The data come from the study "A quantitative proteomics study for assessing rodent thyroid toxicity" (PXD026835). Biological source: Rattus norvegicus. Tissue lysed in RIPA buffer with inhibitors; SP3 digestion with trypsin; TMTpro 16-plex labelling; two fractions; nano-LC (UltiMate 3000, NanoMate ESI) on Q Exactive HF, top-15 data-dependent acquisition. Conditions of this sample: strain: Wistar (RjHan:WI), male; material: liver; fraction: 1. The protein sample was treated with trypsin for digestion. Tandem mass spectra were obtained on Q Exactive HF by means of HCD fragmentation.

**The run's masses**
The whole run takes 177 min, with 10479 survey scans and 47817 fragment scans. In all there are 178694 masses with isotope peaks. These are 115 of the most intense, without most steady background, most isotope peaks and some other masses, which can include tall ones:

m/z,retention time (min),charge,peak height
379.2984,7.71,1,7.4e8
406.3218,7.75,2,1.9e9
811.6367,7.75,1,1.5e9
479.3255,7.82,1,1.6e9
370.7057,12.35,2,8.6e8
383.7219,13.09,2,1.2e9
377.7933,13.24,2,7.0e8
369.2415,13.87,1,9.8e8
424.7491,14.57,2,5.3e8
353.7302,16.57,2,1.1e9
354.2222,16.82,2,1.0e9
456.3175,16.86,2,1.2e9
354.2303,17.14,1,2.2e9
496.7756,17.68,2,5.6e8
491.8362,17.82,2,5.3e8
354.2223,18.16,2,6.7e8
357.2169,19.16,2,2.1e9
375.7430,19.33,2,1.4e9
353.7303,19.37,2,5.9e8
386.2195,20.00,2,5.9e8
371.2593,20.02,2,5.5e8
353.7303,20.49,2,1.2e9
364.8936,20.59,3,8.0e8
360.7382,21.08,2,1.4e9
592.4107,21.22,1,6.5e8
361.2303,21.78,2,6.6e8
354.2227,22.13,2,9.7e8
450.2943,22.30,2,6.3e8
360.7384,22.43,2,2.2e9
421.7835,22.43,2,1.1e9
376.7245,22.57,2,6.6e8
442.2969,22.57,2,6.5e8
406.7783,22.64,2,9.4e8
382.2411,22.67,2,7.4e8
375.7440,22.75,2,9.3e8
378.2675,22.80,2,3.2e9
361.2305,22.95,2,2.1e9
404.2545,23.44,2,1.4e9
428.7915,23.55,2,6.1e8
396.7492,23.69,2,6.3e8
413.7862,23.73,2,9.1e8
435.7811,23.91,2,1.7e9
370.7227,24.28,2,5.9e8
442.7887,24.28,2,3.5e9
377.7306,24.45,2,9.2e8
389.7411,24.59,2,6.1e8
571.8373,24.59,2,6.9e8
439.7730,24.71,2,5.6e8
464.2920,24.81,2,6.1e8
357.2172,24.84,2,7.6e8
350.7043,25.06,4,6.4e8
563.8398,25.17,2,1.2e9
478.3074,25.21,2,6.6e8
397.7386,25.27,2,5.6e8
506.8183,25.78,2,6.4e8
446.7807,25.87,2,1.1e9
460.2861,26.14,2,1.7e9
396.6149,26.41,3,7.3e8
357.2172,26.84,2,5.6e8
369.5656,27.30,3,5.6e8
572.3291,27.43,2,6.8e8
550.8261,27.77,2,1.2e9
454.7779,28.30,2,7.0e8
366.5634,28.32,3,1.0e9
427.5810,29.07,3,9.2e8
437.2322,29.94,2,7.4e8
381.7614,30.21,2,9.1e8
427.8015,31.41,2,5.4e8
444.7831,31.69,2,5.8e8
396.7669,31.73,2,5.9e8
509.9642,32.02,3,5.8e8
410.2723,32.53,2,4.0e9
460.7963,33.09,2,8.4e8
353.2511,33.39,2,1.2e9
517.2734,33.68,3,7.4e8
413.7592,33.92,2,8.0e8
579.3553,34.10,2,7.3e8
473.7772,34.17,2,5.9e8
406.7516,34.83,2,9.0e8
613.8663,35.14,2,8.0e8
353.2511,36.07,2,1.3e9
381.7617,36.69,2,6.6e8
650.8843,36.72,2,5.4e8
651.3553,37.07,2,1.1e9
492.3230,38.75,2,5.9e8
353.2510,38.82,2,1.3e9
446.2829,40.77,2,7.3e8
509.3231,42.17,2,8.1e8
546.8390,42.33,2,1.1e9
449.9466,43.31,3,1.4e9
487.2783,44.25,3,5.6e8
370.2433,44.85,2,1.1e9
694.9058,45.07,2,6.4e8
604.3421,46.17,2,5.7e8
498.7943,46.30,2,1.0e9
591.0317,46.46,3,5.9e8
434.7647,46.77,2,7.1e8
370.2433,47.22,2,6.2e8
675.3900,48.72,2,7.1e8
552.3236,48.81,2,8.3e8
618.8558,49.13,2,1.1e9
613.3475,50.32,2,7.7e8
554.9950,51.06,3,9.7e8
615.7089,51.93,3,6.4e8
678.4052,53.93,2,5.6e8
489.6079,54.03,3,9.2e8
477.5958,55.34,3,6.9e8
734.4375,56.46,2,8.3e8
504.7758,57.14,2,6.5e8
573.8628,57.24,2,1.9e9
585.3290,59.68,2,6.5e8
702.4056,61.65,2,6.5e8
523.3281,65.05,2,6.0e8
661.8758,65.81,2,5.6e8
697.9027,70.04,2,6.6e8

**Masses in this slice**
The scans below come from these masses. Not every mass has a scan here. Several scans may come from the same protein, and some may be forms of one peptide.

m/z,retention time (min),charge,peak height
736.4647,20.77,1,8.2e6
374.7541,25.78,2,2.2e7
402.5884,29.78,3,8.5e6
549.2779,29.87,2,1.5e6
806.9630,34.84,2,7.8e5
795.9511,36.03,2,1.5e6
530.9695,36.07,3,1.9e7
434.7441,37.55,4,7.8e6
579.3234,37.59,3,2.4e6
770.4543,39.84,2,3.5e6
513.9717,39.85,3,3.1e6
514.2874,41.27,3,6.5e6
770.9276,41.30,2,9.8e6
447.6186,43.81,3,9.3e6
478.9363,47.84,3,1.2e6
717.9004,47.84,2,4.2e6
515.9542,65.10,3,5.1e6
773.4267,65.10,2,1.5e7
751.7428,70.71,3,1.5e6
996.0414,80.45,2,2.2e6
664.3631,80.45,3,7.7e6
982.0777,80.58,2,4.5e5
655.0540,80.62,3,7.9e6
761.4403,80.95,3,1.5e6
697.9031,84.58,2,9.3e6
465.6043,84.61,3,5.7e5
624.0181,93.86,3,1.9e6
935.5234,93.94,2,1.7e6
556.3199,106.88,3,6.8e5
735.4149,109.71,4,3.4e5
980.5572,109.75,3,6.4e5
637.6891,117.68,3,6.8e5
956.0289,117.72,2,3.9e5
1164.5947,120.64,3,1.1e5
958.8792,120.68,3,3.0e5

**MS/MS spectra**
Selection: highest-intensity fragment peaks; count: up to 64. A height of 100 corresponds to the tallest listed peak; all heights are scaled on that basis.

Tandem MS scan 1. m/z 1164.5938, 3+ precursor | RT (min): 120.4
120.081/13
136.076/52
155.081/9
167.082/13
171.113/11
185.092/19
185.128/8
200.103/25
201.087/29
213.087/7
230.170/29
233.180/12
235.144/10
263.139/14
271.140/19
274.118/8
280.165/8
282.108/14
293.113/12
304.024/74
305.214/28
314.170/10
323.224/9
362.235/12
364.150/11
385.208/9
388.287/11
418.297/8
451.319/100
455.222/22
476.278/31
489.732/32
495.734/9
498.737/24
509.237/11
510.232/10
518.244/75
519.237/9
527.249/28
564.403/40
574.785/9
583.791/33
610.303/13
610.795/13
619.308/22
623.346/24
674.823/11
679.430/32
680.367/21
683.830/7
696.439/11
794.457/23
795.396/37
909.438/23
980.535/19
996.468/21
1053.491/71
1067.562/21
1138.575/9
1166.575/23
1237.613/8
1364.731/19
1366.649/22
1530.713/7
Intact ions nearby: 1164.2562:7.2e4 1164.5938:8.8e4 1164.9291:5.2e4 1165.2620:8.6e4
Candidate: [+304.2071]-GNFGDNSGLAEYVAQAIDPSLSWDDIK[+304.2071] isolated at M+1 (confidence 0.99)
Source protein: 2-Hydroxyacid oxidase 1 (Hao1, B0BNF9)
Fragment ions: 451.319 [y1] | 1053.491 [b8] | 136.076 [Imm-Y] | 564.403 [y2] | 795.396 [b5] | 679.430 [y3] | 476.278 [b2] | 201.087 [int(AE)] | 305.214 [cleaved tag] | 200.103 [int(AQ)] | 623.346 [b3] | 794.457 [y4] | 1166.575 [b9] | 909.438 [b6] | 1366.649 [b11] | 680.367 [b4] | 1067.562 [y6] | 996.468 [b7] | 271.140 [int(AQA)] | 1364.731 [y9] | 185.092 [int(PS)] | 980.535 [y5] | 263.139 [int(YV)] | 120.081 [Imm-F] | 167.082 [int(PS-H2O)] | 293.113 [int(EY)] | 362.235 [b1] | 171.113 [int(GL)] | 364.150 [int(AEY)] | 235.144 [int(YV-CO)] | 314.170 [int(LAE)] | 385.208 [int(PSLS)] | 1138.575 [a9] | 274.118 [int(SW)] | 1237.613 [b10] | 185.128 [int(LA)] | 213.087 [int(DP)]

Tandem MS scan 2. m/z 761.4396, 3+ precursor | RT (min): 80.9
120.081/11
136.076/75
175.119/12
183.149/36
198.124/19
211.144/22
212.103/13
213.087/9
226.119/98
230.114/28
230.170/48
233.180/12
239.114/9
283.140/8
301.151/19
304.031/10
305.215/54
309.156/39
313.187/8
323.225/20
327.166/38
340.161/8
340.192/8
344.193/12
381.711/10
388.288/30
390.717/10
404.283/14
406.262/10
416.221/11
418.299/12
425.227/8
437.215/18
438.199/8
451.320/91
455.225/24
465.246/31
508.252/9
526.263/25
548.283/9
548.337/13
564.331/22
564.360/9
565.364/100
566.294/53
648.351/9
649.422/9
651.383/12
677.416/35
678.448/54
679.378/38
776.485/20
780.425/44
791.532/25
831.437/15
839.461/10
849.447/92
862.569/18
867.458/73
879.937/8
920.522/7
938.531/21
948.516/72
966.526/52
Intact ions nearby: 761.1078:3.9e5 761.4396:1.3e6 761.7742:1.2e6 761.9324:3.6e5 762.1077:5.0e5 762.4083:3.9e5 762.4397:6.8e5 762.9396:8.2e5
Candidate: [+304.2071]-C[+57.0215]TLTSVPQTQALLNK[+304.2071] (confidence 0.99)
Source protein: SEC24 homolog A, COPII coat complex component (Sec24a, D3ZZA8)
Fragment ions: 565.364 [y2] | 226.119 [int(PQ)] | 849.447 [b5-H2O] | 451.320 [y1] | 867.458 [b5] | 948.516 [b6-H2O] | 305.215 [cleaved tag] | 678.448 [y3] | 566.294 [b2] | 966.526 [b6] | 780.425 [b4] | 309.156 [int(PQT-H2O)] | 327.166 [int(PQT)] | 679.378 [b3] | 465.246 [b1] | 230.114 [int(QT)] | 791.532 [y4] | 526.263 [int(PQTQA)] | 455.225 [int(PQTQ)] | 938.531 [a6] | 301.151 [int(TQA)] | 198.124 [int(PQ-CO)] | 862.569 [y5] | 212.103 [int(QT-H2O)] | 548.337 [y2-NH3] | 651.383 [a3] | 839.461 [a5] | 548.283 [b2-H2O] | 283.140 [int(TQA-H2O)] | 313.187 [int(QAL)]

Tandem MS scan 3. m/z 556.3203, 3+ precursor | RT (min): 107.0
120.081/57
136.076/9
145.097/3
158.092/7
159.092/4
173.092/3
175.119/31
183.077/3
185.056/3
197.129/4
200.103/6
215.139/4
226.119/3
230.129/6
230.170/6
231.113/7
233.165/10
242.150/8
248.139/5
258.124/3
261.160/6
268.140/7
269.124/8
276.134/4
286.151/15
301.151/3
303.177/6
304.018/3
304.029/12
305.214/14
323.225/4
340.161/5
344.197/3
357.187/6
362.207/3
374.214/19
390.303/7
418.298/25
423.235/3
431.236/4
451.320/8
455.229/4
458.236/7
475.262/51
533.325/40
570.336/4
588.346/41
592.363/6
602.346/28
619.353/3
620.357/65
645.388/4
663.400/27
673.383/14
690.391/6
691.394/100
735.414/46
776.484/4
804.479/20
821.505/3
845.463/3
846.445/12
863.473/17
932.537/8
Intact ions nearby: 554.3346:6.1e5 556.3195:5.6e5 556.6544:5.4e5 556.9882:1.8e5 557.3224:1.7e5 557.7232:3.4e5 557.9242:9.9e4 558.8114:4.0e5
Candidate: [+304.2071]-LDSALQFLTAQR (confidence 0.99)
Source protein: Amine oxidase (Ppox, D3ZVN7)
Fragment ions: 691.394 [b4] | 620.357 [b3] | 120.081 [Imm-F] | 475.262 [y4] | 735.414 [y6] | 588.346 [y5] | 533.325 [b2] | 175.119 [y1] | 602.346 [b3-H2O] | 663.400 [a4] | 418.298 [b1] | 804.479 [b5] | 374.214 [y3] | 863.473 [y7] | 286.151 [y2-NH3] | 673.383 [b4-H2O] | 305.214 [cleaved tag] | 846.445 [y7-NH3] | 233.165 [int(FL-CO)] | 932.537 [b6] | 242.150 [int(LQ)] | 458.236 [y4-NH3] | 390.303 [a1] | 158.092 [y1-NH3] | 357.187 [y3-NH3] | 200.103 [int(AQ)] | 261.160 [int(FL)] | 303.177 [y2] | 592.363 [a3] | 248.139 [int(QF-CO)] | 197.129 [int(LT-H2O)] | 215.139 [int(LT)] | 276.134 [int(QF)] | 776.484 [a5] | 570.336 [y5-H2O] | 362.207 [int(FLT)] | 145.097 [int(TA-CO)] | 301.151 [int(TAQ)] | 845.463 [y7-H2O] | 423.235 [y7-H2O(2+)] | 173.092 [int(TA)] | 344.197 [int(FLT-H2O)]

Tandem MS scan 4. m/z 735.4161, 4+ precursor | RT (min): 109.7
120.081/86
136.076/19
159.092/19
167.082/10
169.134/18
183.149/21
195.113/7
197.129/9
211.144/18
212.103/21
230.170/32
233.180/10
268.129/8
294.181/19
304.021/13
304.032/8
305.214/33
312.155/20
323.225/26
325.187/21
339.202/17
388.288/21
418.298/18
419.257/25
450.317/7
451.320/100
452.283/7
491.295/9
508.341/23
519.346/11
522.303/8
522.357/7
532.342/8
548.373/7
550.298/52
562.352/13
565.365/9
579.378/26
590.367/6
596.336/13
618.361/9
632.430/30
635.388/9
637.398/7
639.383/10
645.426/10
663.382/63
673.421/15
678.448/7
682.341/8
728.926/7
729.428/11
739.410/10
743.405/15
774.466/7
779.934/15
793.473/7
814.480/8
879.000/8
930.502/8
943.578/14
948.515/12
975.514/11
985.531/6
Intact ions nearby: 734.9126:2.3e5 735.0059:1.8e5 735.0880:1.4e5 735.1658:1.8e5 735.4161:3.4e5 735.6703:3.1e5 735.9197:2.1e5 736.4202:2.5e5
Candidate: [+304.2071]-NMLPSTPLQPPVPNLLEDVQK[+304.2071] (confidence 0.90)
Source protein: SEC24 homolog A, COPII coat complex component (Sec24a, D3ZZA8)
Fragment ions: 451.320 [y1] | 663.382 [b3] | 550.298 [b2] | 305.214 [cleaved tag] | 579.378 [y2] | 419.257 [b1] | 325.187 [int(PNL)] | 294.181 [int(PPV)] | 339.202 [int(PLQ)] | 743.405 [b4-NH3] | 562.352 [y2-NH3] | 948.515 [b6] | 618.361 [int(PPVPNL)] | 635.388 [a3] | 930.502 [b6-H2O] | 682.341 [int(PNLLED)] | 522.303 [a2] | 678.448 [y3] | 793.473 [y4]

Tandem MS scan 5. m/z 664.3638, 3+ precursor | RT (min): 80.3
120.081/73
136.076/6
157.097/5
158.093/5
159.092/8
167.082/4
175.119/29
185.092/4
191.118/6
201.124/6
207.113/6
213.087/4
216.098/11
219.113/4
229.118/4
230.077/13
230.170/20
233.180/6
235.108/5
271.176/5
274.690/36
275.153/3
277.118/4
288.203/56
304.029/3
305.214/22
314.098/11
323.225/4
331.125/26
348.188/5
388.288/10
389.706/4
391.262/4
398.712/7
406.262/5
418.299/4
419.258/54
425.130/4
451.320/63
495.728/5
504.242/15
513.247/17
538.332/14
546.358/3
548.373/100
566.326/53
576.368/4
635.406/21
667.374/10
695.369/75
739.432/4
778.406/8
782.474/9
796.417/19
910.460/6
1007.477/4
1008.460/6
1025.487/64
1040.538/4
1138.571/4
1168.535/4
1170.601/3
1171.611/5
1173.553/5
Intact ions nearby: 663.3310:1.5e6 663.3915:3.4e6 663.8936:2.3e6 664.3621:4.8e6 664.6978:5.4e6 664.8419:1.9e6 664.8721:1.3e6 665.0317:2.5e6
Candidate: [+304.2071]-NFETNDLAFSPK[+304.2071] (confidence 0.99)
Source protein: 2-Hydroxyacid oxidase 1 (Hao1, B0BNF9)
Fragment ions: 548.373 [y2] | 695.369 [b3] | 120.081 [Imm-F] | 1025.487 [b6] | 451.320 [y1] | 419.258 [b1] | 566.326 [b2] | 274.690 [y2(2+)] | 331.125 [int(TND)] | 305.214 [cleaved tag] | 635.406 [y3] | 796.417 [b4] | 538.332 [a2] | 230.077 [int(ND)] | 216.098 [int(TN)] | 667.374 [a3] | 782.474 [y4] | 778.406 [b4-H2O] | 191.118 [int(AF-CO)] | 201.124 [int(DL-CO)] | 1008.460 [b6-NH3] | 207.113 [int(FS-CO)] | 910.460 [b5] | 235.108 [int(FS)] | 157.097 [int(SP-CO)] | 185.092 [int(SP)] | 219.113 [int(AF)] | 1138.571 [b7] | 1007.477 [b6-H2O] | 229.118 [int(DL)] | 391.262 [a1] | 277.118 [int(FE)] | 167.082 [int(SP-H2O)]

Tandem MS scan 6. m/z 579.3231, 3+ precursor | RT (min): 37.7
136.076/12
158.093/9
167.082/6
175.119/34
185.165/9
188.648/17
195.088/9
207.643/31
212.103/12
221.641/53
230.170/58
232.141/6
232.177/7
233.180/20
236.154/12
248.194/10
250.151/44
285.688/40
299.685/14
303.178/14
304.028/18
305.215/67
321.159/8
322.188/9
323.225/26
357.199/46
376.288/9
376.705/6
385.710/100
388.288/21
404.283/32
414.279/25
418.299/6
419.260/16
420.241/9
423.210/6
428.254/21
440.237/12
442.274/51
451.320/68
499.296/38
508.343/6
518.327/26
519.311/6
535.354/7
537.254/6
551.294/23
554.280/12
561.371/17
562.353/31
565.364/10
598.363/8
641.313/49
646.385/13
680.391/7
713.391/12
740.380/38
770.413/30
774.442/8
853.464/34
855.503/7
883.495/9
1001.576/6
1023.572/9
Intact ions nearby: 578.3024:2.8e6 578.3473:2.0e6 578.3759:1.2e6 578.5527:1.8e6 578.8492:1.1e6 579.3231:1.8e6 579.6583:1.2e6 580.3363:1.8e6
Candidate: [+304.2071]-HGVDGILVSNHGAR (confidence 0.99)
Source protein: 2-Hydroxyacid oxidase 1 (Hao1, B0BNF9)
Fragment ions: 385.710 [b5(2+)] | 305.215 [cleaved tag] | 221.641 [b1(2+)] | 442.274 [b1] | 641.313 [y6] | 357.199 [b4(2+)] | 250.151 [b2(2+)] | 740.380 [y7] | 499.296 [b2] | 853.464 [y8] | 175.119 [y1] | 770.413 [b5] | 414.279 [a1] | 303.178 [y3] | 299.685 [b3(2+)] | 440.237 [y4] | 713.391 [b4] | 554.280 [y5] | 883.495 [b6] | 195.088 [int(HG)] | 1023.572 [y10] | 158.093 [y1-NH3] | 598.363 [b3] | 321.159 [y6(2+)] | 855.503 [a6] | 537.254 [y5-NH3] | 376.705 [b5-H2O(2+)] | 423.210 [y4-NH3]

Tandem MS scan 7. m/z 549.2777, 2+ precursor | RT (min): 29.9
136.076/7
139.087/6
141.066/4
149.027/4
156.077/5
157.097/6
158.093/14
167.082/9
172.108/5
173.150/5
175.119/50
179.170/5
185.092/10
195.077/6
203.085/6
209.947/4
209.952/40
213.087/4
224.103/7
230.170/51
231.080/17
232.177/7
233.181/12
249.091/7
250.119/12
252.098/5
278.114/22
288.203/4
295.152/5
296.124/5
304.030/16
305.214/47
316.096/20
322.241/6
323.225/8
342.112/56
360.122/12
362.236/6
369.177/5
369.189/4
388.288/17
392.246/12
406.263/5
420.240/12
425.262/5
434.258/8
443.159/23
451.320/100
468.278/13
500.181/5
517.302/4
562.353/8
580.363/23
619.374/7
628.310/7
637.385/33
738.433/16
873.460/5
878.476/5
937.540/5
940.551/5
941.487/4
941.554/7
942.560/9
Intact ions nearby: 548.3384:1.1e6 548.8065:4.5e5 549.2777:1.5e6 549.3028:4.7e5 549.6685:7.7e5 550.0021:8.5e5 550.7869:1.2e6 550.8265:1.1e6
Candidate: [+42.0106]-MGETEGK[+304.2071] (confidence 0.60) / [+42.0106]-MGETGEK[+304.2071] (confidence 0.30)
Source protein: Dynein light chain (Dnal4, A6JKX4), if the peptide is right
Fragment ions for the first candidate: 451.320 [y1] | 342.112 [b3-H2O] | 305.214 [cleaved tag] | 637.385 [y3] | 443.159 [b4-H2O] | 231.080 [b2] | 738.433 [y4] | 360.122 [b3] | 619.374 [y3-H2O] | 203.085 [a2]

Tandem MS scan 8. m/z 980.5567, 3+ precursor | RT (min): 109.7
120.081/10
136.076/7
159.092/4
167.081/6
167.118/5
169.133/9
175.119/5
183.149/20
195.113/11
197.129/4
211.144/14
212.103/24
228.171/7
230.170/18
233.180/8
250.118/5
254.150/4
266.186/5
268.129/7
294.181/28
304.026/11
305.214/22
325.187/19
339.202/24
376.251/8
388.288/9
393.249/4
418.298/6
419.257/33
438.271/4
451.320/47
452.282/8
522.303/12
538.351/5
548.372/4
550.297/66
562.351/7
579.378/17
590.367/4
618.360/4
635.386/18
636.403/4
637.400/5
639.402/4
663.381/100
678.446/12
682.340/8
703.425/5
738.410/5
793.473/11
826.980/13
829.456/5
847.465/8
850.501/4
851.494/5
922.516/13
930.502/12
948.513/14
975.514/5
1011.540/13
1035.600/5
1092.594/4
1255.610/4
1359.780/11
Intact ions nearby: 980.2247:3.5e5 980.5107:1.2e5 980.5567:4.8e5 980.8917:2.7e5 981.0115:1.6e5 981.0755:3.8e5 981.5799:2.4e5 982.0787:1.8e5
Candidate: [+304.2071]-NMLPSTPLQPPVPNLLEDVQK[+304.2071] isolated at M+1 (confidence 0.98)
Source protein: SEC24 homolog A, COPII coat complex component (Sec24a, D3ZZA8)
Fragment ions: 663.381 [b3] | 550.297 [b2] | 451.320 [y1] | 419.257 [b1] | 294.181 [int(PPV)] | 212.103 [int(PN)] | 339.202 [int(PLQ)] | 305.214 [cleaved tag] | 183.149 [int(LP-CO)] | 325.187 [int(PNL)] | 635.386 [a3] | 579.378 [y2] | 211.144 [int(LP)] | 948.513 [b6] | 922.516 [y5] | 826.980 [y12(2+)] | 678.446 [y3] | 930.502 [b6-H2O] | 522.303 [a2] | 195.113 [int(PP)] | 1359.780 [y9] | 793.473 [y4] | 169.133 [int(PV-CO)] | 682.340 [int(PNLLED)] | 847.465 [b5] | 562.351 [y2-NH3] | 1035.600 [y6] | 829.456 [b5-H2O] | 167.118 [int(PP-CO)] | 618.360 [int(PPVPNL)] | 438.271 [int(PNLL)] | 197.129 [int(PV)]

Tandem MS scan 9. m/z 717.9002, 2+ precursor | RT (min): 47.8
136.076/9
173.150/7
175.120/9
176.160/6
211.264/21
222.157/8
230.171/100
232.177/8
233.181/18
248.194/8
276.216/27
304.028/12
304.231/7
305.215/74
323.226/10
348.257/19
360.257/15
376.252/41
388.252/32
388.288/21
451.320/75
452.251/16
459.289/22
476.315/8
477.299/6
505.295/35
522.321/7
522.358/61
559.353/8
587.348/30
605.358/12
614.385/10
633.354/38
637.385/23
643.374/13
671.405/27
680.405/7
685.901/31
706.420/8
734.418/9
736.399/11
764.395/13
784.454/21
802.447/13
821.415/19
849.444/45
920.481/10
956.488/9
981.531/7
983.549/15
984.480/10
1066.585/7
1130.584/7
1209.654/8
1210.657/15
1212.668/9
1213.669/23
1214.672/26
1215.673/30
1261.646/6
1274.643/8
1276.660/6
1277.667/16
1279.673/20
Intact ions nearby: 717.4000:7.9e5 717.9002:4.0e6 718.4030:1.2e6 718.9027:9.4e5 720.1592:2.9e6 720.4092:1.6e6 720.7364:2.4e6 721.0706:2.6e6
Candidate: [+304.2071]-AEQMGYK[+304.2071] (confidence 0.99)
Source protein: 2-Hydroxyacid oxidase 1 (Hao1, B0BNF9)
Fragment ions: 451.320 [y1] | 305.215 [cleaved tag] | 376.252 [b1] | 633.354 [b3] | 505.295 [b2] | 671.405 [y3] | 821.415 [b5] | 348.257 [a1] | 764.395 [b4] | 802.447 [y4] | 605.358 [a3] | 736.399 [a4] | 614.385 [y2] | 984.480 [b6] | 136.076 [Imm-Y] | 956.488 [a6] | 477.299 [a2]

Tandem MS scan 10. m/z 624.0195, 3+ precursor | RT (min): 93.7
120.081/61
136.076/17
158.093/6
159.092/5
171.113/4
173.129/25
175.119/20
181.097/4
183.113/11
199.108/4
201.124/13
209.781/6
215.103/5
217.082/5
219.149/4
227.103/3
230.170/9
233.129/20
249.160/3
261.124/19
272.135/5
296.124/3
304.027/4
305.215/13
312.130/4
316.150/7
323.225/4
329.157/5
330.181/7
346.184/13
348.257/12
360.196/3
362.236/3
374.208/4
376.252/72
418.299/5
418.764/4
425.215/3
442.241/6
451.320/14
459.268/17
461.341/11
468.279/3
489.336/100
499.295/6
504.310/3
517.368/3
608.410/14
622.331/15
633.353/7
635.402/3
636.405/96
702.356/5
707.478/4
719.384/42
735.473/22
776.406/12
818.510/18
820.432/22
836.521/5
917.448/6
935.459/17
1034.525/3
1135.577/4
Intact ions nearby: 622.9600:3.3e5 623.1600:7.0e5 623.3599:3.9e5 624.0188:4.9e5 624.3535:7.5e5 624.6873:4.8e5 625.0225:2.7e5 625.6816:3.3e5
Candidate: [+304.2071]-AIFVTVDTPYLGNR (confidence 0.99)
Source protein: 2-Hydroxyacid oxidase 1 (Hao1, B0BNF9)
Fragment ions: 489.336 [b2] | 636.405 [b3] | 376.252 [b1] | 120.081 [Imm-F] | 719.384 [y6] | 173.129 [int(VT-CO)] | 820.432 [y7] | 735.473 [b4] | 233.129 [int(PY-CO)] | 175.119 [y1] | 261.124 [int(PY)] | 818.510 [b5-H2O] | 935.459 [y8] | 136.076 [Imm-Y] | 459.268 [y4] | 622.331 [y5] | 608.410 [a3] | 305.215 [cleaved tag] | 346.184 [y3] | 201.124 [int(VT)] | 348.257 [a1] | 461.341 [a2] | 183.113 [int(VT-H2O)] | 316.150 [int(TVD)] | 442.241 [y4-NH3] | 917.448 [y8-H2O] | 158.093 [y1-NH3] | 329.157 [y3-NH3] | 217.082 [int(DT)] | 272.135 [y2-NH3] | 215.103 [int(VD)] | 702.356 [y6-NH3] | 836.521 [b5] | 374.208 [int(PYL)] | 707.478 [a4] | 199.108 [int(TP)] | 1135.577 [y10] | 181.097 [int(TP-H2O)] | 171.113 [int(LG)] | 1034.525 [y9] | 360.196 [y6(2+)]

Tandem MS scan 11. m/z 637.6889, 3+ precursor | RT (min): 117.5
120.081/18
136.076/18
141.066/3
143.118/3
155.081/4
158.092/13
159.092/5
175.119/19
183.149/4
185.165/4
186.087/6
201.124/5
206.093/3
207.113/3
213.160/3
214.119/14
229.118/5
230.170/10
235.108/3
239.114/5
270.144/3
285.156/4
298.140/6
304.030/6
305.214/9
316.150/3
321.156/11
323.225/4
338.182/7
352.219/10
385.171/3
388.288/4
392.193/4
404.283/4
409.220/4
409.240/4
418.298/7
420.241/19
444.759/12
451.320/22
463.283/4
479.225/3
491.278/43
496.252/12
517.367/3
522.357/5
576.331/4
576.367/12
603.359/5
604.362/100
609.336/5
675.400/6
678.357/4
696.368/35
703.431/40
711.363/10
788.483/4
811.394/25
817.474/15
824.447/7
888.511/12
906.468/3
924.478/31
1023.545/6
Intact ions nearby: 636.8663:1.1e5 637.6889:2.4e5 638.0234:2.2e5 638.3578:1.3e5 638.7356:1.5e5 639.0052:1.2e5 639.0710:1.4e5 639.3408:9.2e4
Candidate: [+304.2071]-DALVNAVIDSLSAYR (confidence 0.99)
Source protein: SEC24 homolog A, COPII coat complex component (Sec24a, D3ZZA8)
Fragment ions: 604.362 [b3] | 491.278 [b2] | 703.431 [b4] | 696.368 [y6] | 924.478 [y8] | 811.394 [y7] | 420.241 [b1] | 175.119 [y1] | 136.076 [Imm-Y] | 817.474 [b5] | 214.119 [int(VN)] | 158.092 [y1-NH3] | 496.252 [y4] | 888.511 [b6] | 576.367 [a3] | 321.156 [y2-NH3] | 305.214 [cleaved tag] | 338.182 [y2] | 186.087 [int(NA)] | 298.140 [int(IDS-H2O)] | 1023.545 [y9] | 609.336 [y5] | 229.118 [int(ID)] | 201.124 [int(SL)] | 185.165 [int(LV-CO)] | 409.220 [y3] | 285.156 [int(VNA)] | 678.357 [y6-H2O] | 392.193 [y3-NH3] | 463.283 [a2] | 207.113 [int(AY-CO)] | 316.150 [int(IDS)] | 906.468 [y8-H2O] | 479.225 [y4-NH3] | 213.160 [int(LV)] | 235.108 [int(AY)]

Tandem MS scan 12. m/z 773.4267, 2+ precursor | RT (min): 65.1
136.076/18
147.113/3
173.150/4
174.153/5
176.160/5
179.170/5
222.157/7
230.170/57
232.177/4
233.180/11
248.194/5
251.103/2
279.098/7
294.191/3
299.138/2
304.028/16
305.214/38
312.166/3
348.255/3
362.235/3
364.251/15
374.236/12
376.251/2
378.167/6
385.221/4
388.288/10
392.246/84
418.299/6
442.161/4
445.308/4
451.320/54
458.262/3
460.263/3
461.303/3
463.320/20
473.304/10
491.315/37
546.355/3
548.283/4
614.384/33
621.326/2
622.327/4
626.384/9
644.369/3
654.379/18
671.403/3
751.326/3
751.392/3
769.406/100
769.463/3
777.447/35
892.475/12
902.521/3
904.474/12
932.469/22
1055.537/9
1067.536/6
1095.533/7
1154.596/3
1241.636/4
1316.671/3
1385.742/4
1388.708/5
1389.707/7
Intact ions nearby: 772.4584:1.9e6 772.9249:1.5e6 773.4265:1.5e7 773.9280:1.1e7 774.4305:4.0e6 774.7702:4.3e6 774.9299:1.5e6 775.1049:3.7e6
Candidate: [+304.2071]-SVYDYYK[+304.2071] (confidence 0.99)
Source protein: 2-Hydroxyacid oxidase 1 (Hao1, B0BNF9)
Fragment ions: 769.406 [b4] | 392.246 [b1] | 451.320 [y1] | 305.214 [cleaved tag] | 491.315 [b2] | 777.447 [y3] | 614.384 [y2] | 932.469 [b5] | 463.320 [a2] | 136.076 [Imm-Y] | 654.379 [b3] | 364.251 [a1] | 892.475 [y4] | 904.474 [a5] | 473.304 [b2-H2O] | 626.384 [a3] | 1055.537 [y5] | 279.098 [int(YD)] | 1095.533 [b6] | 378.167 [int(VYD)] | 1067.536 [a6] | 442.161 [int(YDY)] | 751.392 [b4-H2O] | 1154.596 [y6] | 251.103 [int(YD-CO)]

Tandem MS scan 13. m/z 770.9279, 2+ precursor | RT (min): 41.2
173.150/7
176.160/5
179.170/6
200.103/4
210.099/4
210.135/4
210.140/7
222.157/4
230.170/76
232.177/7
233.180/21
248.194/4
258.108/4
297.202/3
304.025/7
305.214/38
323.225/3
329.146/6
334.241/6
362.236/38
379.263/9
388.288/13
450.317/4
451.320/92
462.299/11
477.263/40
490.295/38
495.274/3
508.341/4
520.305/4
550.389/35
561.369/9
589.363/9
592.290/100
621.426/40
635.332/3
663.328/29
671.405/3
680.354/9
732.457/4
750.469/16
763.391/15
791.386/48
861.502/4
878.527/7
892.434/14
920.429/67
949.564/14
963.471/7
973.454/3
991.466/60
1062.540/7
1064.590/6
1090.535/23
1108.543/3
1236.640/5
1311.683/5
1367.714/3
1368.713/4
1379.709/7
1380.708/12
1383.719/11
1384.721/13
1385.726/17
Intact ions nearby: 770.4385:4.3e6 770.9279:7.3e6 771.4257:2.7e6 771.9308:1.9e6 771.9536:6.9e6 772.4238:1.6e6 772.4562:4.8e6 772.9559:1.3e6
Candidate: [+304.2071]-GDDAQEAVK[+304.2071] (confidence 0.99)
Source protein: 2-Hydroxyacid oxidase 1 (Hao1, B0BNF9)
Fragment ions: 592.290 [b3] | 451.320 [y1] | 920.429 [b6] | 991.466 [b7] | 791.386 [b5] | 477.263 [b2] | 621.426 [y3] | 305.214 [cleaved tag] | 362.236 [b1] | 550.389 [y2] | 663.328 [b4] | 1090.535 [b8] | 750.469 [y4] | 763.391 [a5] | 949.564 [y6] | 892.434 [a6] | 963.471 [a7] | 878.527 [y5] | 1062.540 [a8] | 334.241 [a1] | 1064.590 [y7] | 329.146 [int(AQE)] | 258.108 [int(QE)] | 732.457 [y4-H2O] | 200.103 [int(AQ)] | 861.502 [y5-NH3] | 635.332 [a4] | 973.454 [b7-H2O]

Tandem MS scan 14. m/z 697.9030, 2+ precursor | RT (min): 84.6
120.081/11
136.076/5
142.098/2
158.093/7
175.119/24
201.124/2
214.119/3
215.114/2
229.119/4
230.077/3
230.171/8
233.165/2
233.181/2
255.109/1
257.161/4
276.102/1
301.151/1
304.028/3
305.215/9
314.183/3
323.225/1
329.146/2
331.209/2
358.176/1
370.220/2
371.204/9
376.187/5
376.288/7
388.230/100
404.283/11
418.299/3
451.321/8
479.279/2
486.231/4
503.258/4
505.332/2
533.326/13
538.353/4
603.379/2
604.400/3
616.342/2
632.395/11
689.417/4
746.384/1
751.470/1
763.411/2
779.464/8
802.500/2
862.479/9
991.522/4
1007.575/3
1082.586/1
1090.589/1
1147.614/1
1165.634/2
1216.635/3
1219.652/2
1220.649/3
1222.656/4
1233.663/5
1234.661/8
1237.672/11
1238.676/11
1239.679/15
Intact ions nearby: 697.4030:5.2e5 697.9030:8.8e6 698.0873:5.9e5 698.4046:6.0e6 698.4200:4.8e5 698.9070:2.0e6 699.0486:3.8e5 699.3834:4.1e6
Candidate: [+304.2071]-VEVFLDGGVR (confidence 0.99)
Source protein: 2-Hydroxyacid oxidase 1 (Hao1, B0BNF9)
Fragment ions: 388.230 [y4] | 175.119 [y1] | 533.326 [b2] | 632.395 [b3] | 404.283 [b1] | 120.081 [Imm-F] | 305.215 [cleaved tag] | 371.204 [y4-NH3] | 862.479 [y8] | 779.464 [b4] | 376.288 [a1] | 158.093 [y1-NH3] | 376.187 [int(EVF)] | 229.119 [int(EV)] | 991.522 [y9] | 257.161 [y2-NH3] | 486.231 [y5-NH3] | 503.258 [y5] | 214.119 [int(GGV)] | 604.400 [a3] | 230.077 [int(DGG)] | 1007.575 [b6] | 314.183 [y3-NH3] | 763.411 [y7] | 329.146 [int(DGGV)] | 201.124 [int(EV-CO)] | 370.220 [y4-H2O] | 616.342 [y6] | 331.209 [y3] | 505.332 [a2] | 358.176 [int(EVF-H2O)] | 751.470 [a4] | 746.384 [y7-NH3]

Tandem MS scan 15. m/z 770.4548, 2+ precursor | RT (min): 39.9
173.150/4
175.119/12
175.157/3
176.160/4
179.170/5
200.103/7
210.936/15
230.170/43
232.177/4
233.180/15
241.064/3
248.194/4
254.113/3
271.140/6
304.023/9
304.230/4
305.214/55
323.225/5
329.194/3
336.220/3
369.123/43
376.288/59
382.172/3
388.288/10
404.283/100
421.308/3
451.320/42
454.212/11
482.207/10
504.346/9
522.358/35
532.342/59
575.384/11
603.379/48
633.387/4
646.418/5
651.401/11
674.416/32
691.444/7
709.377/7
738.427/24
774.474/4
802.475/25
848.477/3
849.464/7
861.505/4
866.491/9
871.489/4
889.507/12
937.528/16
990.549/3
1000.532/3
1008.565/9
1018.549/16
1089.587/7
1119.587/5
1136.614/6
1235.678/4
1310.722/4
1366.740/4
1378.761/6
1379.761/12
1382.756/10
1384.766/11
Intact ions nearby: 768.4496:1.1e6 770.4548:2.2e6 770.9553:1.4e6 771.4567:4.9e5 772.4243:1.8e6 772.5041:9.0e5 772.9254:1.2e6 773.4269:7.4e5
Candidate: [+304.2071]-VQAAQSEAK[+304.2071] (confidence 0.99)
Source protein: MICOS complex subunit Mic60 (Immt, Q3KR86)
Fragment ions: 404.283 [b1] | 532.342 [b2] | 376.288 [a1] | 305.214 [cleaved tag] | 603.379 [b3] | 451.320 [y1] | 522.358 [y2] | 674.416 [b4] | 802.475 [b5] | 738.427 [y4] | 937.528 [y6] | 1018.549 [b7] | 889.507 [b6] | 651.401 [y3] | 575.384 [a3] | 1008.565 [y7] | 504.346 [a2] | 866.491 [y5] | 849.464 [y5-NH3] | 200.103 [int(QA)] | 1089.587 [b8] | 271.140 [int(QAA)] | 1136.614 [y8] | 646.418 [a4] | 871.489 [b6-H2O] | 774.474 [a5] | 633.387 [y3-H2O] | 1000.532 [b7-H2O] | 990.549 [y7-H2O] | 848.477 [y5-H2O]

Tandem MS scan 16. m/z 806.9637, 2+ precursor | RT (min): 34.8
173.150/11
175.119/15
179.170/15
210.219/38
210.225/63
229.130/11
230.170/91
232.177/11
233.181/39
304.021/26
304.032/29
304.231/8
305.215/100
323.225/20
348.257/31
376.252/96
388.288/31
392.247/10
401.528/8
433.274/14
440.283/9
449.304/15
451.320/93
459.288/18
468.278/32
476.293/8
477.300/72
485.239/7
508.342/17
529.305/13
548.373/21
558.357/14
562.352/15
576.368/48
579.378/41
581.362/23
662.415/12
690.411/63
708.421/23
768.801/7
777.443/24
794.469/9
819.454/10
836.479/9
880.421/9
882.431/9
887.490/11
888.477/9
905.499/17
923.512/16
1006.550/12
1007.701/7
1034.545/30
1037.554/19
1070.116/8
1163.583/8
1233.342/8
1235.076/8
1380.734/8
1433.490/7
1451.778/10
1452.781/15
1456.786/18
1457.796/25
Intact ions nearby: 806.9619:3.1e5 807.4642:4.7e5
Candidate: [+304.2071]-ATVNSQEQK[+304.2071] (confidence 0.99)
Source protein: mitogen-activated protein kinase kinase (Map2k3, F7EXM7)
Fragment ions: 305.215 [cleaved tag] | 376.252 [b1] | 451.320 [y1] | 477.300 [b2] | 690.411 [b4] | 576.368 [b3] | 579.378 [y2] | 348.257 [a1] | 1034.545 [b7] | 777.443 [b5] | 708.421 [y3] | 548.373 [a3] | 1037.554 [y6] | 459.288 [b2-H2O] | 905.499 [b6] | 923.512 [y5] | 562.352 [y2-NH3] | 449.304 [a2] | 558.357 [b3-H2O] | 662.415 [a4] | 1006.550 [a7] | 887.490 [b6-H2O] | 819.454 [y4-NH3] | 836.479 [y4] | 888.477 [b6-NH3]

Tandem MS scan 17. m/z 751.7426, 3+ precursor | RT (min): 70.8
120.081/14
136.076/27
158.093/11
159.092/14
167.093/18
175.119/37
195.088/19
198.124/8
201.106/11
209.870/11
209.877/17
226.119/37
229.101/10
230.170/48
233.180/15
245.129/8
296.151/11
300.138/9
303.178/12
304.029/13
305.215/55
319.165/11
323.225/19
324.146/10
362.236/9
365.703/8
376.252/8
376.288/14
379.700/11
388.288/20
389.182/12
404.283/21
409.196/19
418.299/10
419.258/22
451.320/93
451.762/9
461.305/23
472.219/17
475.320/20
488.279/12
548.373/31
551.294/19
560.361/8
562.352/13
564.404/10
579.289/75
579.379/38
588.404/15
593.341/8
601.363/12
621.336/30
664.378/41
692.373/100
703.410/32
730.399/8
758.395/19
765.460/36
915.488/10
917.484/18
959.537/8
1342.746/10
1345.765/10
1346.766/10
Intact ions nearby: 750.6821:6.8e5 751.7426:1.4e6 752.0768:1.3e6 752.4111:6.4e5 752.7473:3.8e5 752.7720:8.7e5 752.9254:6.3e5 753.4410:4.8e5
Candidate: [+304.2071]-NC[+57.0215]IPQYTLGHWQK[+304.2071] (confidence 0.99)
Source protein: Amine oxidase (Ppox, D3ZVN7)
Fragment ions: 692.373 [b3] | 451.320 [y1] | 579.289 [b2] | 305.215 [cleaved tag] | 664.378 [a3] | 579.379 [y2] | 765.460 [y3] | 136.076 [Imm-Y] | 419.258 [b1] | 551.294 [a2] | 917.484 [b5] | 159.092 [Imm-W] | 562.352 [y2-NH3] | 389.182 [int(PQY)] | 451.762 [y4(2+)] | 959.537 [y5]

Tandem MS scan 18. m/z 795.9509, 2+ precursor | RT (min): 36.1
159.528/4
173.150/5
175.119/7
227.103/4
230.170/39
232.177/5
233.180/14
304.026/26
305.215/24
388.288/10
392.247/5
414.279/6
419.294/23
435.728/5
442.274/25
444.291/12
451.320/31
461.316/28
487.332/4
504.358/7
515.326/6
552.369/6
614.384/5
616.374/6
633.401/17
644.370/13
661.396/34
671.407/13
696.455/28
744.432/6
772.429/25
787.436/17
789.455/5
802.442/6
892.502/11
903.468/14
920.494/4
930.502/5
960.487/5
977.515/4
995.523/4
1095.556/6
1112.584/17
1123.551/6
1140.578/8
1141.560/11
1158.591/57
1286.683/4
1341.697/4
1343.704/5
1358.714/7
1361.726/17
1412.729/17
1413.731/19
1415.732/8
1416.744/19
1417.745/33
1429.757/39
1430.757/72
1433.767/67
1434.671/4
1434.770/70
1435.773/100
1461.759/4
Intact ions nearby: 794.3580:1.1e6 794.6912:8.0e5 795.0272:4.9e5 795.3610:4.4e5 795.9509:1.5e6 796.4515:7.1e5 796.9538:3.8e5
Relative to scan 9, the neutral mass is about 156.10 Da heavier. The peaks in common include scan 9's y1, y2, y3 and y4. Moved by the same mass: scan 9's b2 to 661.396 (b3 here), b3 to 789.455 (b4 here), b4 to 920.494 (b5 here), b5 to 977.515 (b6 here), b6 to 1140.578 (b7 here).
Candidate: [+304.2071]-RAEQMGYK[+304.2071] (confidence 0.99)
Source protein: 2-Hydroxyacid oxidase 1 (Hao1, B0BNF9)
Fragment ions: 661.396 [b3] | 451.320 [y1] | 461.316 [b1] | 772.429 [b4-NH3] | 305.215 [cleaved tag] | 633.401 [a3] | 787.436 [p-NH3(2+)] | 1112.584 [y7-H2O] | 903.468 [b5-NH3] | 671.407 [y3] | 644.370 [b3-NH3] | 892.502 [a5] | 1140.578 [b7] | 504.358 [a2] | 515.326 [b2-NH3] | 1123.551 [b7-NH3] | 802.442 [y4] | 930.502 [y5] | 789.455 [b4] | 960.487 [b6-NH3] | 614.384 [y2] | 977.515 [b6] | 920.494 [b5]

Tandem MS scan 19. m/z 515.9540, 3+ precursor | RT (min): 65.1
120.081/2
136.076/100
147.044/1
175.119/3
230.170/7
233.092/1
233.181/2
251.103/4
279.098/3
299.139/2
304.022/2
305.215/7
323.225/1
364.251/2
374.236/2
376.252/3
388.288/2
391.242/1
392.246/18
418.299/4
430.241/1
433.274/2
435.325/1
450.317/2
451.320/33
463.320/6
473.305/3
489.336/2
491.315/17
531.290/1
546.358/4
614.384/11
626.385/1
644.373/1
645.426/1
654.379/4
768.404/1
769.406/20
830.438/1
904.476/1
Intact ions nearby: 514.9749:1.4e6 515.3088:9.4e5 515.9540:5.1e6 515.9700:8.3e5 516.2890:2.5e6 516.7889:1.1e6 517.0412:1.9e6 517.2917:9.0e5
The same neutral mass as scan 12, at another charge and at about the same time. Shared peaks include that scan's b1, b2, b3, b4, y1 and y2.
Candidate: [+304.2071]-SVYDYYK[+304.2071] (confidence 0.99)
Source protein: 2-Hydroxyacid oxidase 1 (Hao1, B0BNF9)
Fragment ions: 136.076 [Imm-Y] | 451.320 [y1] | 769.406 [b4] | 392.246 [b1] | 491.315 [b2] | 614.384 [y2] | 305.215 [cleaved tag] | 463.320 [a2] | 654.379 [b3] | 251.103 [int(YD-CO)] | 473.305 [b2-H2O] | 279.098 [int(YD)] | 364.251 [a1] | 626.385 [a3]
Probable second peptide in the scan: [+304.2071]-LQVAGEITTGPR/3 at m/z 515.97, with 175.119 [y1] | 430.241 [y4] | 531.290 [y5] | 546.358 [b2] | 644.373 [y6] | 645.426 [b3] | 830.438 [y8]

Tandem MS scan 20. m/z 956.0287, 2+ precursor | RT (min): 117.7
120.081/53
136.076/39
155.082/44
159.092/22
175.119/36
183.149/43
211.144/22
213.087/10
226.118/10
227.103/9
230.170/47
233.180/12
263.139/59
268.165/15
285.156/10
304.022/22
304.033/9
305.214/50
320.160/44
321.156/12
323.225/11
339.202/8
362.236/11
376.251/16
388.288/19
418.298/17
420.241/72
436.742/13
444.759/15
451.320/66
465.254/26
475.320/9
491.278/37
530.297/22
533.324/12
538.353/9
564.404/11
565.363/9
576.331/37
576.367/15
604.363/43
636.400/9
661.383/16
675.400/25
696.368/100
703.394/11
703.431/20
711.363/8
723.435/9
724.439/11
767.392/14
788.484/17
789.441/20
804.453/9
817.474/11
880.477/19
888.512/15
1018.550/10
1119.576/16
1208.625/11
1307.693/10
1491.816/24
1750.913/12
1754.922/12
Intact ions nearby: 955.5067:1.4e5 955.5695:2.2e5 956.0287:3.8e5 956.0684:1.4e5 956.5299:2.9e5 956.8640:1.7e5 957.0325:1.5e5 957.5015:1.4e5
The same neutral mass as scan 11, at another charge and at about the same time. Recurring here: scan 11's b1, b2, b3, b4, b5, b6, y1 and y6.
Candidate: [+304.2071]-DALVNAVIDSLSAYR (confidence 0.99)
Source protein: SEC24 homolog A, COPII coat complex component (Sec24a, D3ZZA8)
Fragment ions: 696.368 [y6] | 420.241 [b1] | 305.214 [cleaved tag] | 604.363 [b3] | 136.076 [Imm-Y] | 491.278 [b2] | 175.119 [y1] | 1491.816 [y14] | 703.431 [b4] | 888.512 [b6] | 576.367 [a3] | 321.156 [y2-NH3] | 817.474 [b5] | 1208.625 [y11] | 285.156 [int(VNA)] | 1307.693 [y12]
Probable second peptide in the scan: [+304.2071]-GVDVIIEMLANK[+304.2071]/2 at m/z 955.57, with 451.320 [y1] | 565.363 [y2] | 576.331 [b3] | 636.400 [y3] | 675.400 [b4] | 788.484 [b5]

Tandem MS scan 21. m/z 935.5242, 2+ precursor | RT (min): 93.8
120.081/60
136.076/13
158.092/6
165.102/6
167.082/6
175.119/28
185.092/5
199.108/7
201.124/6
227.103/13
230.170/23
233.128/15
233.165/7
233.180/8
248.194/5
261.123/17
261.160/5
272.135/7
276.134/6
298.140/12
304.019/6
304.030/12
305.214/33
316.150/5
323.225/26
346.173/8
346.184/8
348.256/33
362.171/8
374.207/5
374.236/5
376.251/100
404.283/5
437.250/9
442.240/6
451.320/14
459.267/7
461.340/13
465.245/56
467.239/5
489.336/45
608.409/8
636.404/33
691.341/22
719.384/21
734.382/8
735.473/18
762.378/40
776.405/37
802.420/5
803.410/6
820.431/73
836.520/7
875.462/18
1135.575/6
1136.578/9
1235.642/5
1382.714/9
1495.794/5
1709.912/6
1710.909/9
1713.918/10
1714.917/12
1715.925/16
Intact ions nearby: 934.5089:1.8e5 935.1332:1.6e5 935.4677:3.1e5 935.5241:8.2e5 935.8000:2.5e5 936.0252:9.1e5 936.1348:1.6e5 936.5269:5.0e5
Same neutral mass as scan 10, at another charge and at about the same time. Shared peaks include scan 10's b4, b5, y1, y3, y4, y6, y7 and y10.
Candidate: [+304.2071]-AIFVTVDTPYLGNR (confidence 0.99)
Source protein: 2-Hydroxyacid oxidase 1 (Hao1, B0BNF9)
Fragment ions: 376.251 [b1] | 820.431 [y7] | 120.081 [Imm-F] | 489.336 [b2] | 305.214 [cleaved tag] | 636.404 [b3] | 348.256 [a1] | 175.119 [y1] | 719.384 [y6] | 735.473 [b4] | 261.123 [int(PY)] | 233.128 [int(PY-CO)] | 136.076 [Imm-Y] | 461.340 [a2] | 298.140 [int(TVD-H2O)] | 1136.578 [y10 isotope] | 608.409 [a3] | 362.171 [int(TPY)] | 346.184 [y3] | 233.165 [int(IF-CO)] | 272.135 [y2-NH3] | 199.108 [int(TP)] | 459.267 [y4] | 836.520 [b5] | 201.124 [int(VT)] | 803.410 [y7-NH3] | 1135.575 [y10] | 158.092 [y1-NH3] | 442.240 [y4-NH3] | 316.150 [int(TVD)] | 802.420 [y7-H2O] | 374.207 [int(PYL)] | 261.160 [int(IF)]

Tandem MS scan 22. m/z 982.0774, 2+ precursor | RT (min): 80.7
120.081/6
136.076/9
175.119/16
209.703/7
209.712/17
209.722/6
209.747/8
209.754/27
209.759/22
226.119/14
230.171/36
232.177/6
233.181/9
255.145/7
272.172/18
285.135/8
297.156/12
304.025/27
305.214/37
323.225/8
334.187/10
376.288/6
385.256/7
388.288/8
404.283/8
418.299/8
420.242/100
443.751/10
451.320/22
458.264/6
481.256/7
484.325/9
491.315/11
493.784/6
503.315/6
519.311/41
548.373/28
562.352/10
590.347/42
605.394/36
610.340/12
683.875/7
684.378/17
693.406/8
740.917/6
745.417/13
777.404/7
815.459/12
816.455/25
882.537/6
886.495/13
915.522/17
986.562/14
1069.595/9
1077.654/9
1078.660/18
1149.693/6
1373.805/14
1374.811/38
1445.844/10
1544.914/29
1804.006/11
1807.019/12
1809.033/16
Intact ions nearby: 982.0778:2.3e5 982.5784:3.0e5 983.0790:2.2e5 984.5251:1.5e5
Candidate: [+304.2071]-DVAPQAPVHFLVIPR (confidence 0.99)
Source protein: Histidine triad nucleotide binding protein 2 (Hint2, D4AB01)
Fragment ions: 420.242 [b1] | 590.347 [b3] | 519.311 [b2] | 305.214 [cleaved tag] | 272.172 [y2] | 175.119 [y1] | 1373.805 [y12] | 886.495 [b6] | 815.459 [b5] | 297.156 [int(APQ)] | 610.340 [b9(2+)] | 491.315 [a2] | 562.352 [a3] | 334.187 [int(PVH)] | 484.325 [y4] | 1077.654 [y9] | 693.406 [int(PVHFLV)] | 481.256 [int(PVHF)] | 255.145 [y2-NH3] | 385.256 [y3] | 683.875 [b10(2+)] | 120.081 [Imm-F]

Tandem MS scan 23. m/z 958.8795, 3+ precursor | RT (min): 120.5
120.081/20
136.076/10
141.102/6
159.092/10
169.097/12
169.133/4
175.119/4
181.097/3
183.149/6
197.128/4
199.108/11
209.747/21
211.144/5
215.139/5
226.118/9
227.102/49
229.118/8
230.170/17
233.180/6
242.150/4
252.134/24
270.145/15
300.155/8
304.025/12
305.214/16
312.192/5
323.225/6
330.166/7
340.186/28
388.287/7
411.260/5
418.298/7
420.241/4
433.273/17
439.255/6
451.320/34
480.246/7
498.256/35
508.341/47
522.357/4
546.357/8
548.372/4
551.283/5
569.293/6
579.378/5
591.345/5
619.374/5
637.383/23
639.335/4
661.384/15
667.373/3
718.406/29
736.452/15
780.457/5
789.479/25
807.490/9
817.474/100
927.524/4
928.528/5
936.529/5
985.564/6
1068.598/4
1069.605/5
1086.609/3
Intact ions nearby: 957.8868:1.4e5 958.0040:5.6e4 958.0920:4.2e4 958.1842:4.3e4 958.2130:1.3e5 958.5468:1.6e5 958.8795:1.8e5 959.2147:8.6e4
Candidate: [+304.2071]-QLDGVPATIDALPEIVEAVEGK[+304.2071] isolated at M+2 (confidence 0.99)
Source protein: 2-Hydroxyacid oxidase 1 (Hao1, B0BNF9)
Fragment ions: 817.474 [b5] | 227.102 [int(PE)] | 508.341 [y2] | 498.256 [int(PATID)] | 451.320 [y1] | 718.406 [b4] | 340.186 [int(LPE)] | 789.479 [y5-H2O] | 252.134 [int(PAT-H2O)] | 637.383 [y3] | 433.273 [b1] | 305.214 [cleaved tag] | 270.145 [int(PAT)] | 661.384 [b3] | 736.452 [y4] | 169.097 [int(PA)] | 199.108 [int(PE-CO)] | 807.490 [y5] | 300.155 [int(IDA)] | 229.118 [int(LD)] | 546.357 [b2] | 330.166 [int(TID)] | 569.293 [int(PATIDA)] | 985.564 [b7] | 183.149 [int(LP-CO)] | 141.102 [int(PA-CO)] | 439.255 [int(PEIV)] | 619.374 [y3-H2O] | 211.144 [int(LP)] | 1069.605 [b8-H2O isotope] | 215.139 [int(TI)] | 936.529 [y6] | 639.335 [int(PEIVEA)] | 169.133 [int(VP-CO)] | 1068.598 [b8-H2O] | 197.128 [int(VP)] | 1086.609 [b8]

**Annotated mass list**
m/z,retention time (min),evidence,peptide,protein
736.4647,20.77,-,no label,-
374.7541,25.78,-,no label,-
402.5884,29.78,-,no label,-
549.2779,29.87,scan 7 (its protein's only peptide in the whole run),[+42.0106]-MGETEGK[+304.2071] (uncertain),"Dnal4, if the peptide is right (rests on one peptide)"
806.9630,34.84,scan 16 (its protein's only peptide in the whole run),[+304.2071]-ATVNSQEQK[+304.2071],Map2k3 (rests on one peptide)
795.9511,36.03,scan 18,[+304.2071]-RAEQMGYK[+304.2071],Hao1
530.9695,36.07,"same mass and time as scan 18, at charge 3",[+304.2071]-RAEQMGYK[+304.2071],Hao1
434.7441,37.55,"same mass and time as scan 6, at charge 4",[+304.2071]-HGVDGILVSNHGAR,Hao1
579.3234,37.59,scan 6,[+304.2071]-HGVDGILVSNHGAR,Hao1
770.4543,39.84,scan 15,[+304.2071]-VQAAQSEAK[+304.2071],Immt
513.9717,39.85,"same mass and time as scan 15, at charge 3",[+304.2071]-VQAAQSEAK[+304.2071],Immt
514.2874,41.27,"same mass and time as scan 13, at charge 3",[+304.2071]-GDDAQEAVK[+304.2071],Hao1
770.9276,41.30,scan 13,[+304.2071]-GDDAQEAVK[+304.2071],Hao1
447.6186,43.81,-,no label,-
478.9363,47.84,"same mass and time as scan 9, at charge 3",[+304.2071]-AEQMGYK[+304.2071],Hao1
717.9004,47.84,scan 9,[+304.2071]-AEQMGYK[+304.2071],Hao1
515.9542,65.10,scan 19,[+304.2071]-SVYDYYK[+304.2071],Hao1
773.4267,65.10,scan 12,[+304.2071]-SVYDYYK[+304.2071],Hao1
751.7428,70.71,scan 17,[+304.2071]-NC[+57.0215]IPQYTLGHWQK[+304.2071],Ppox
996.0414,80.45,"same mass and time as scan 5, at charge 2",[+304.2071]-NFETNDLAFSPK[+304.2071],Hao1
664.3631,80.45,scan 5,[+304.2071]-NFETNDLAFSPK[+304.2071],Hao1
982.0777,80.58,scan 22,[+304.2071]-DVAPQAPVHFLVIPR,Hint2
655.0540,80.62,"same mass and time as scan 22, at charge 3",[+304.2071]-DVAPQAPVHFLVIPR,Hint2
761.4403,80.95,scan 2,[+304.2071]-C[+57.0215]TLTSVPQTQALLNK[+304.2071],Sec24a
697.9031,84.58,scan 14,[+304.2071]-VEVFLDGGVR,Hao1
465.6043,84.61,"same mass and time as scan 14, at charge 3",[+304.2071]-VEVFLDGGVR,Hao1
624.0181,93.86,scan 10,[+304.2071]-AIFVTVDTPYLGNR,Hao1
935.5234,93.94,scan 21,[+304.2071]-AIFVTVDTPYLGNR,Hao1
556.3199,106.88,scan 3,[+304.2071]-LDSALQFLTAQR,Ppox
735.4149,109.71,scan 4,[+304.2071]-NMLPSTPLQPPVPNLLEDVQK[+304.2071],Sec24a
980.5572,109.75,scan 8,[+304.2071]-NMLPSTPLQPPVPNLLEDVQK[+304.2071] isolated at M+1,Sec24a
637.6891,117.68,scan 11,[+304.2071]-DALVNAVIDSLSAYR,Sec24a
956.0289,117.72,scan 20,[+304.2071]-DALVNAVIDSLSAYR,Sec24a
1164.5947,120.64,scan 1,[+304.2071]-GNFGDNSGLAEYVAQAIDPSLSWDDIK[+304.2071] isolated at M+1,Hao1
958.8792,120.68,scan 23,[+304.2071]-QLDGVPATIDALPEIVEAVEGK[+304.2071] isolated at M+2,Hao1

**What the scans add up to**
- Scans 1, 5, 6, 9, 10, 12, 13, 14, 18, 19, 21 and 23: 10 peptides of 2-Hydroxyacid oxidase 1 (Hao1, B0BNF9). These scans cover residues 22-28, 146-167, 185-223 and 241-295 of its 370 residues.
- Scans 2, 4, 8, 11 and 20: 3 peptides of SEC24 homolog A, COPII coat complex component (Sec24a, D3ZZA8). These scans cover residues 354-374, 384-398 and 861-875 of its 1089 residues.
- Scans 3 and 17: 2 peptides of Amine oxidase (Ppox, D3ZVN7). These scans cover residues 428-452 of its 488 residues.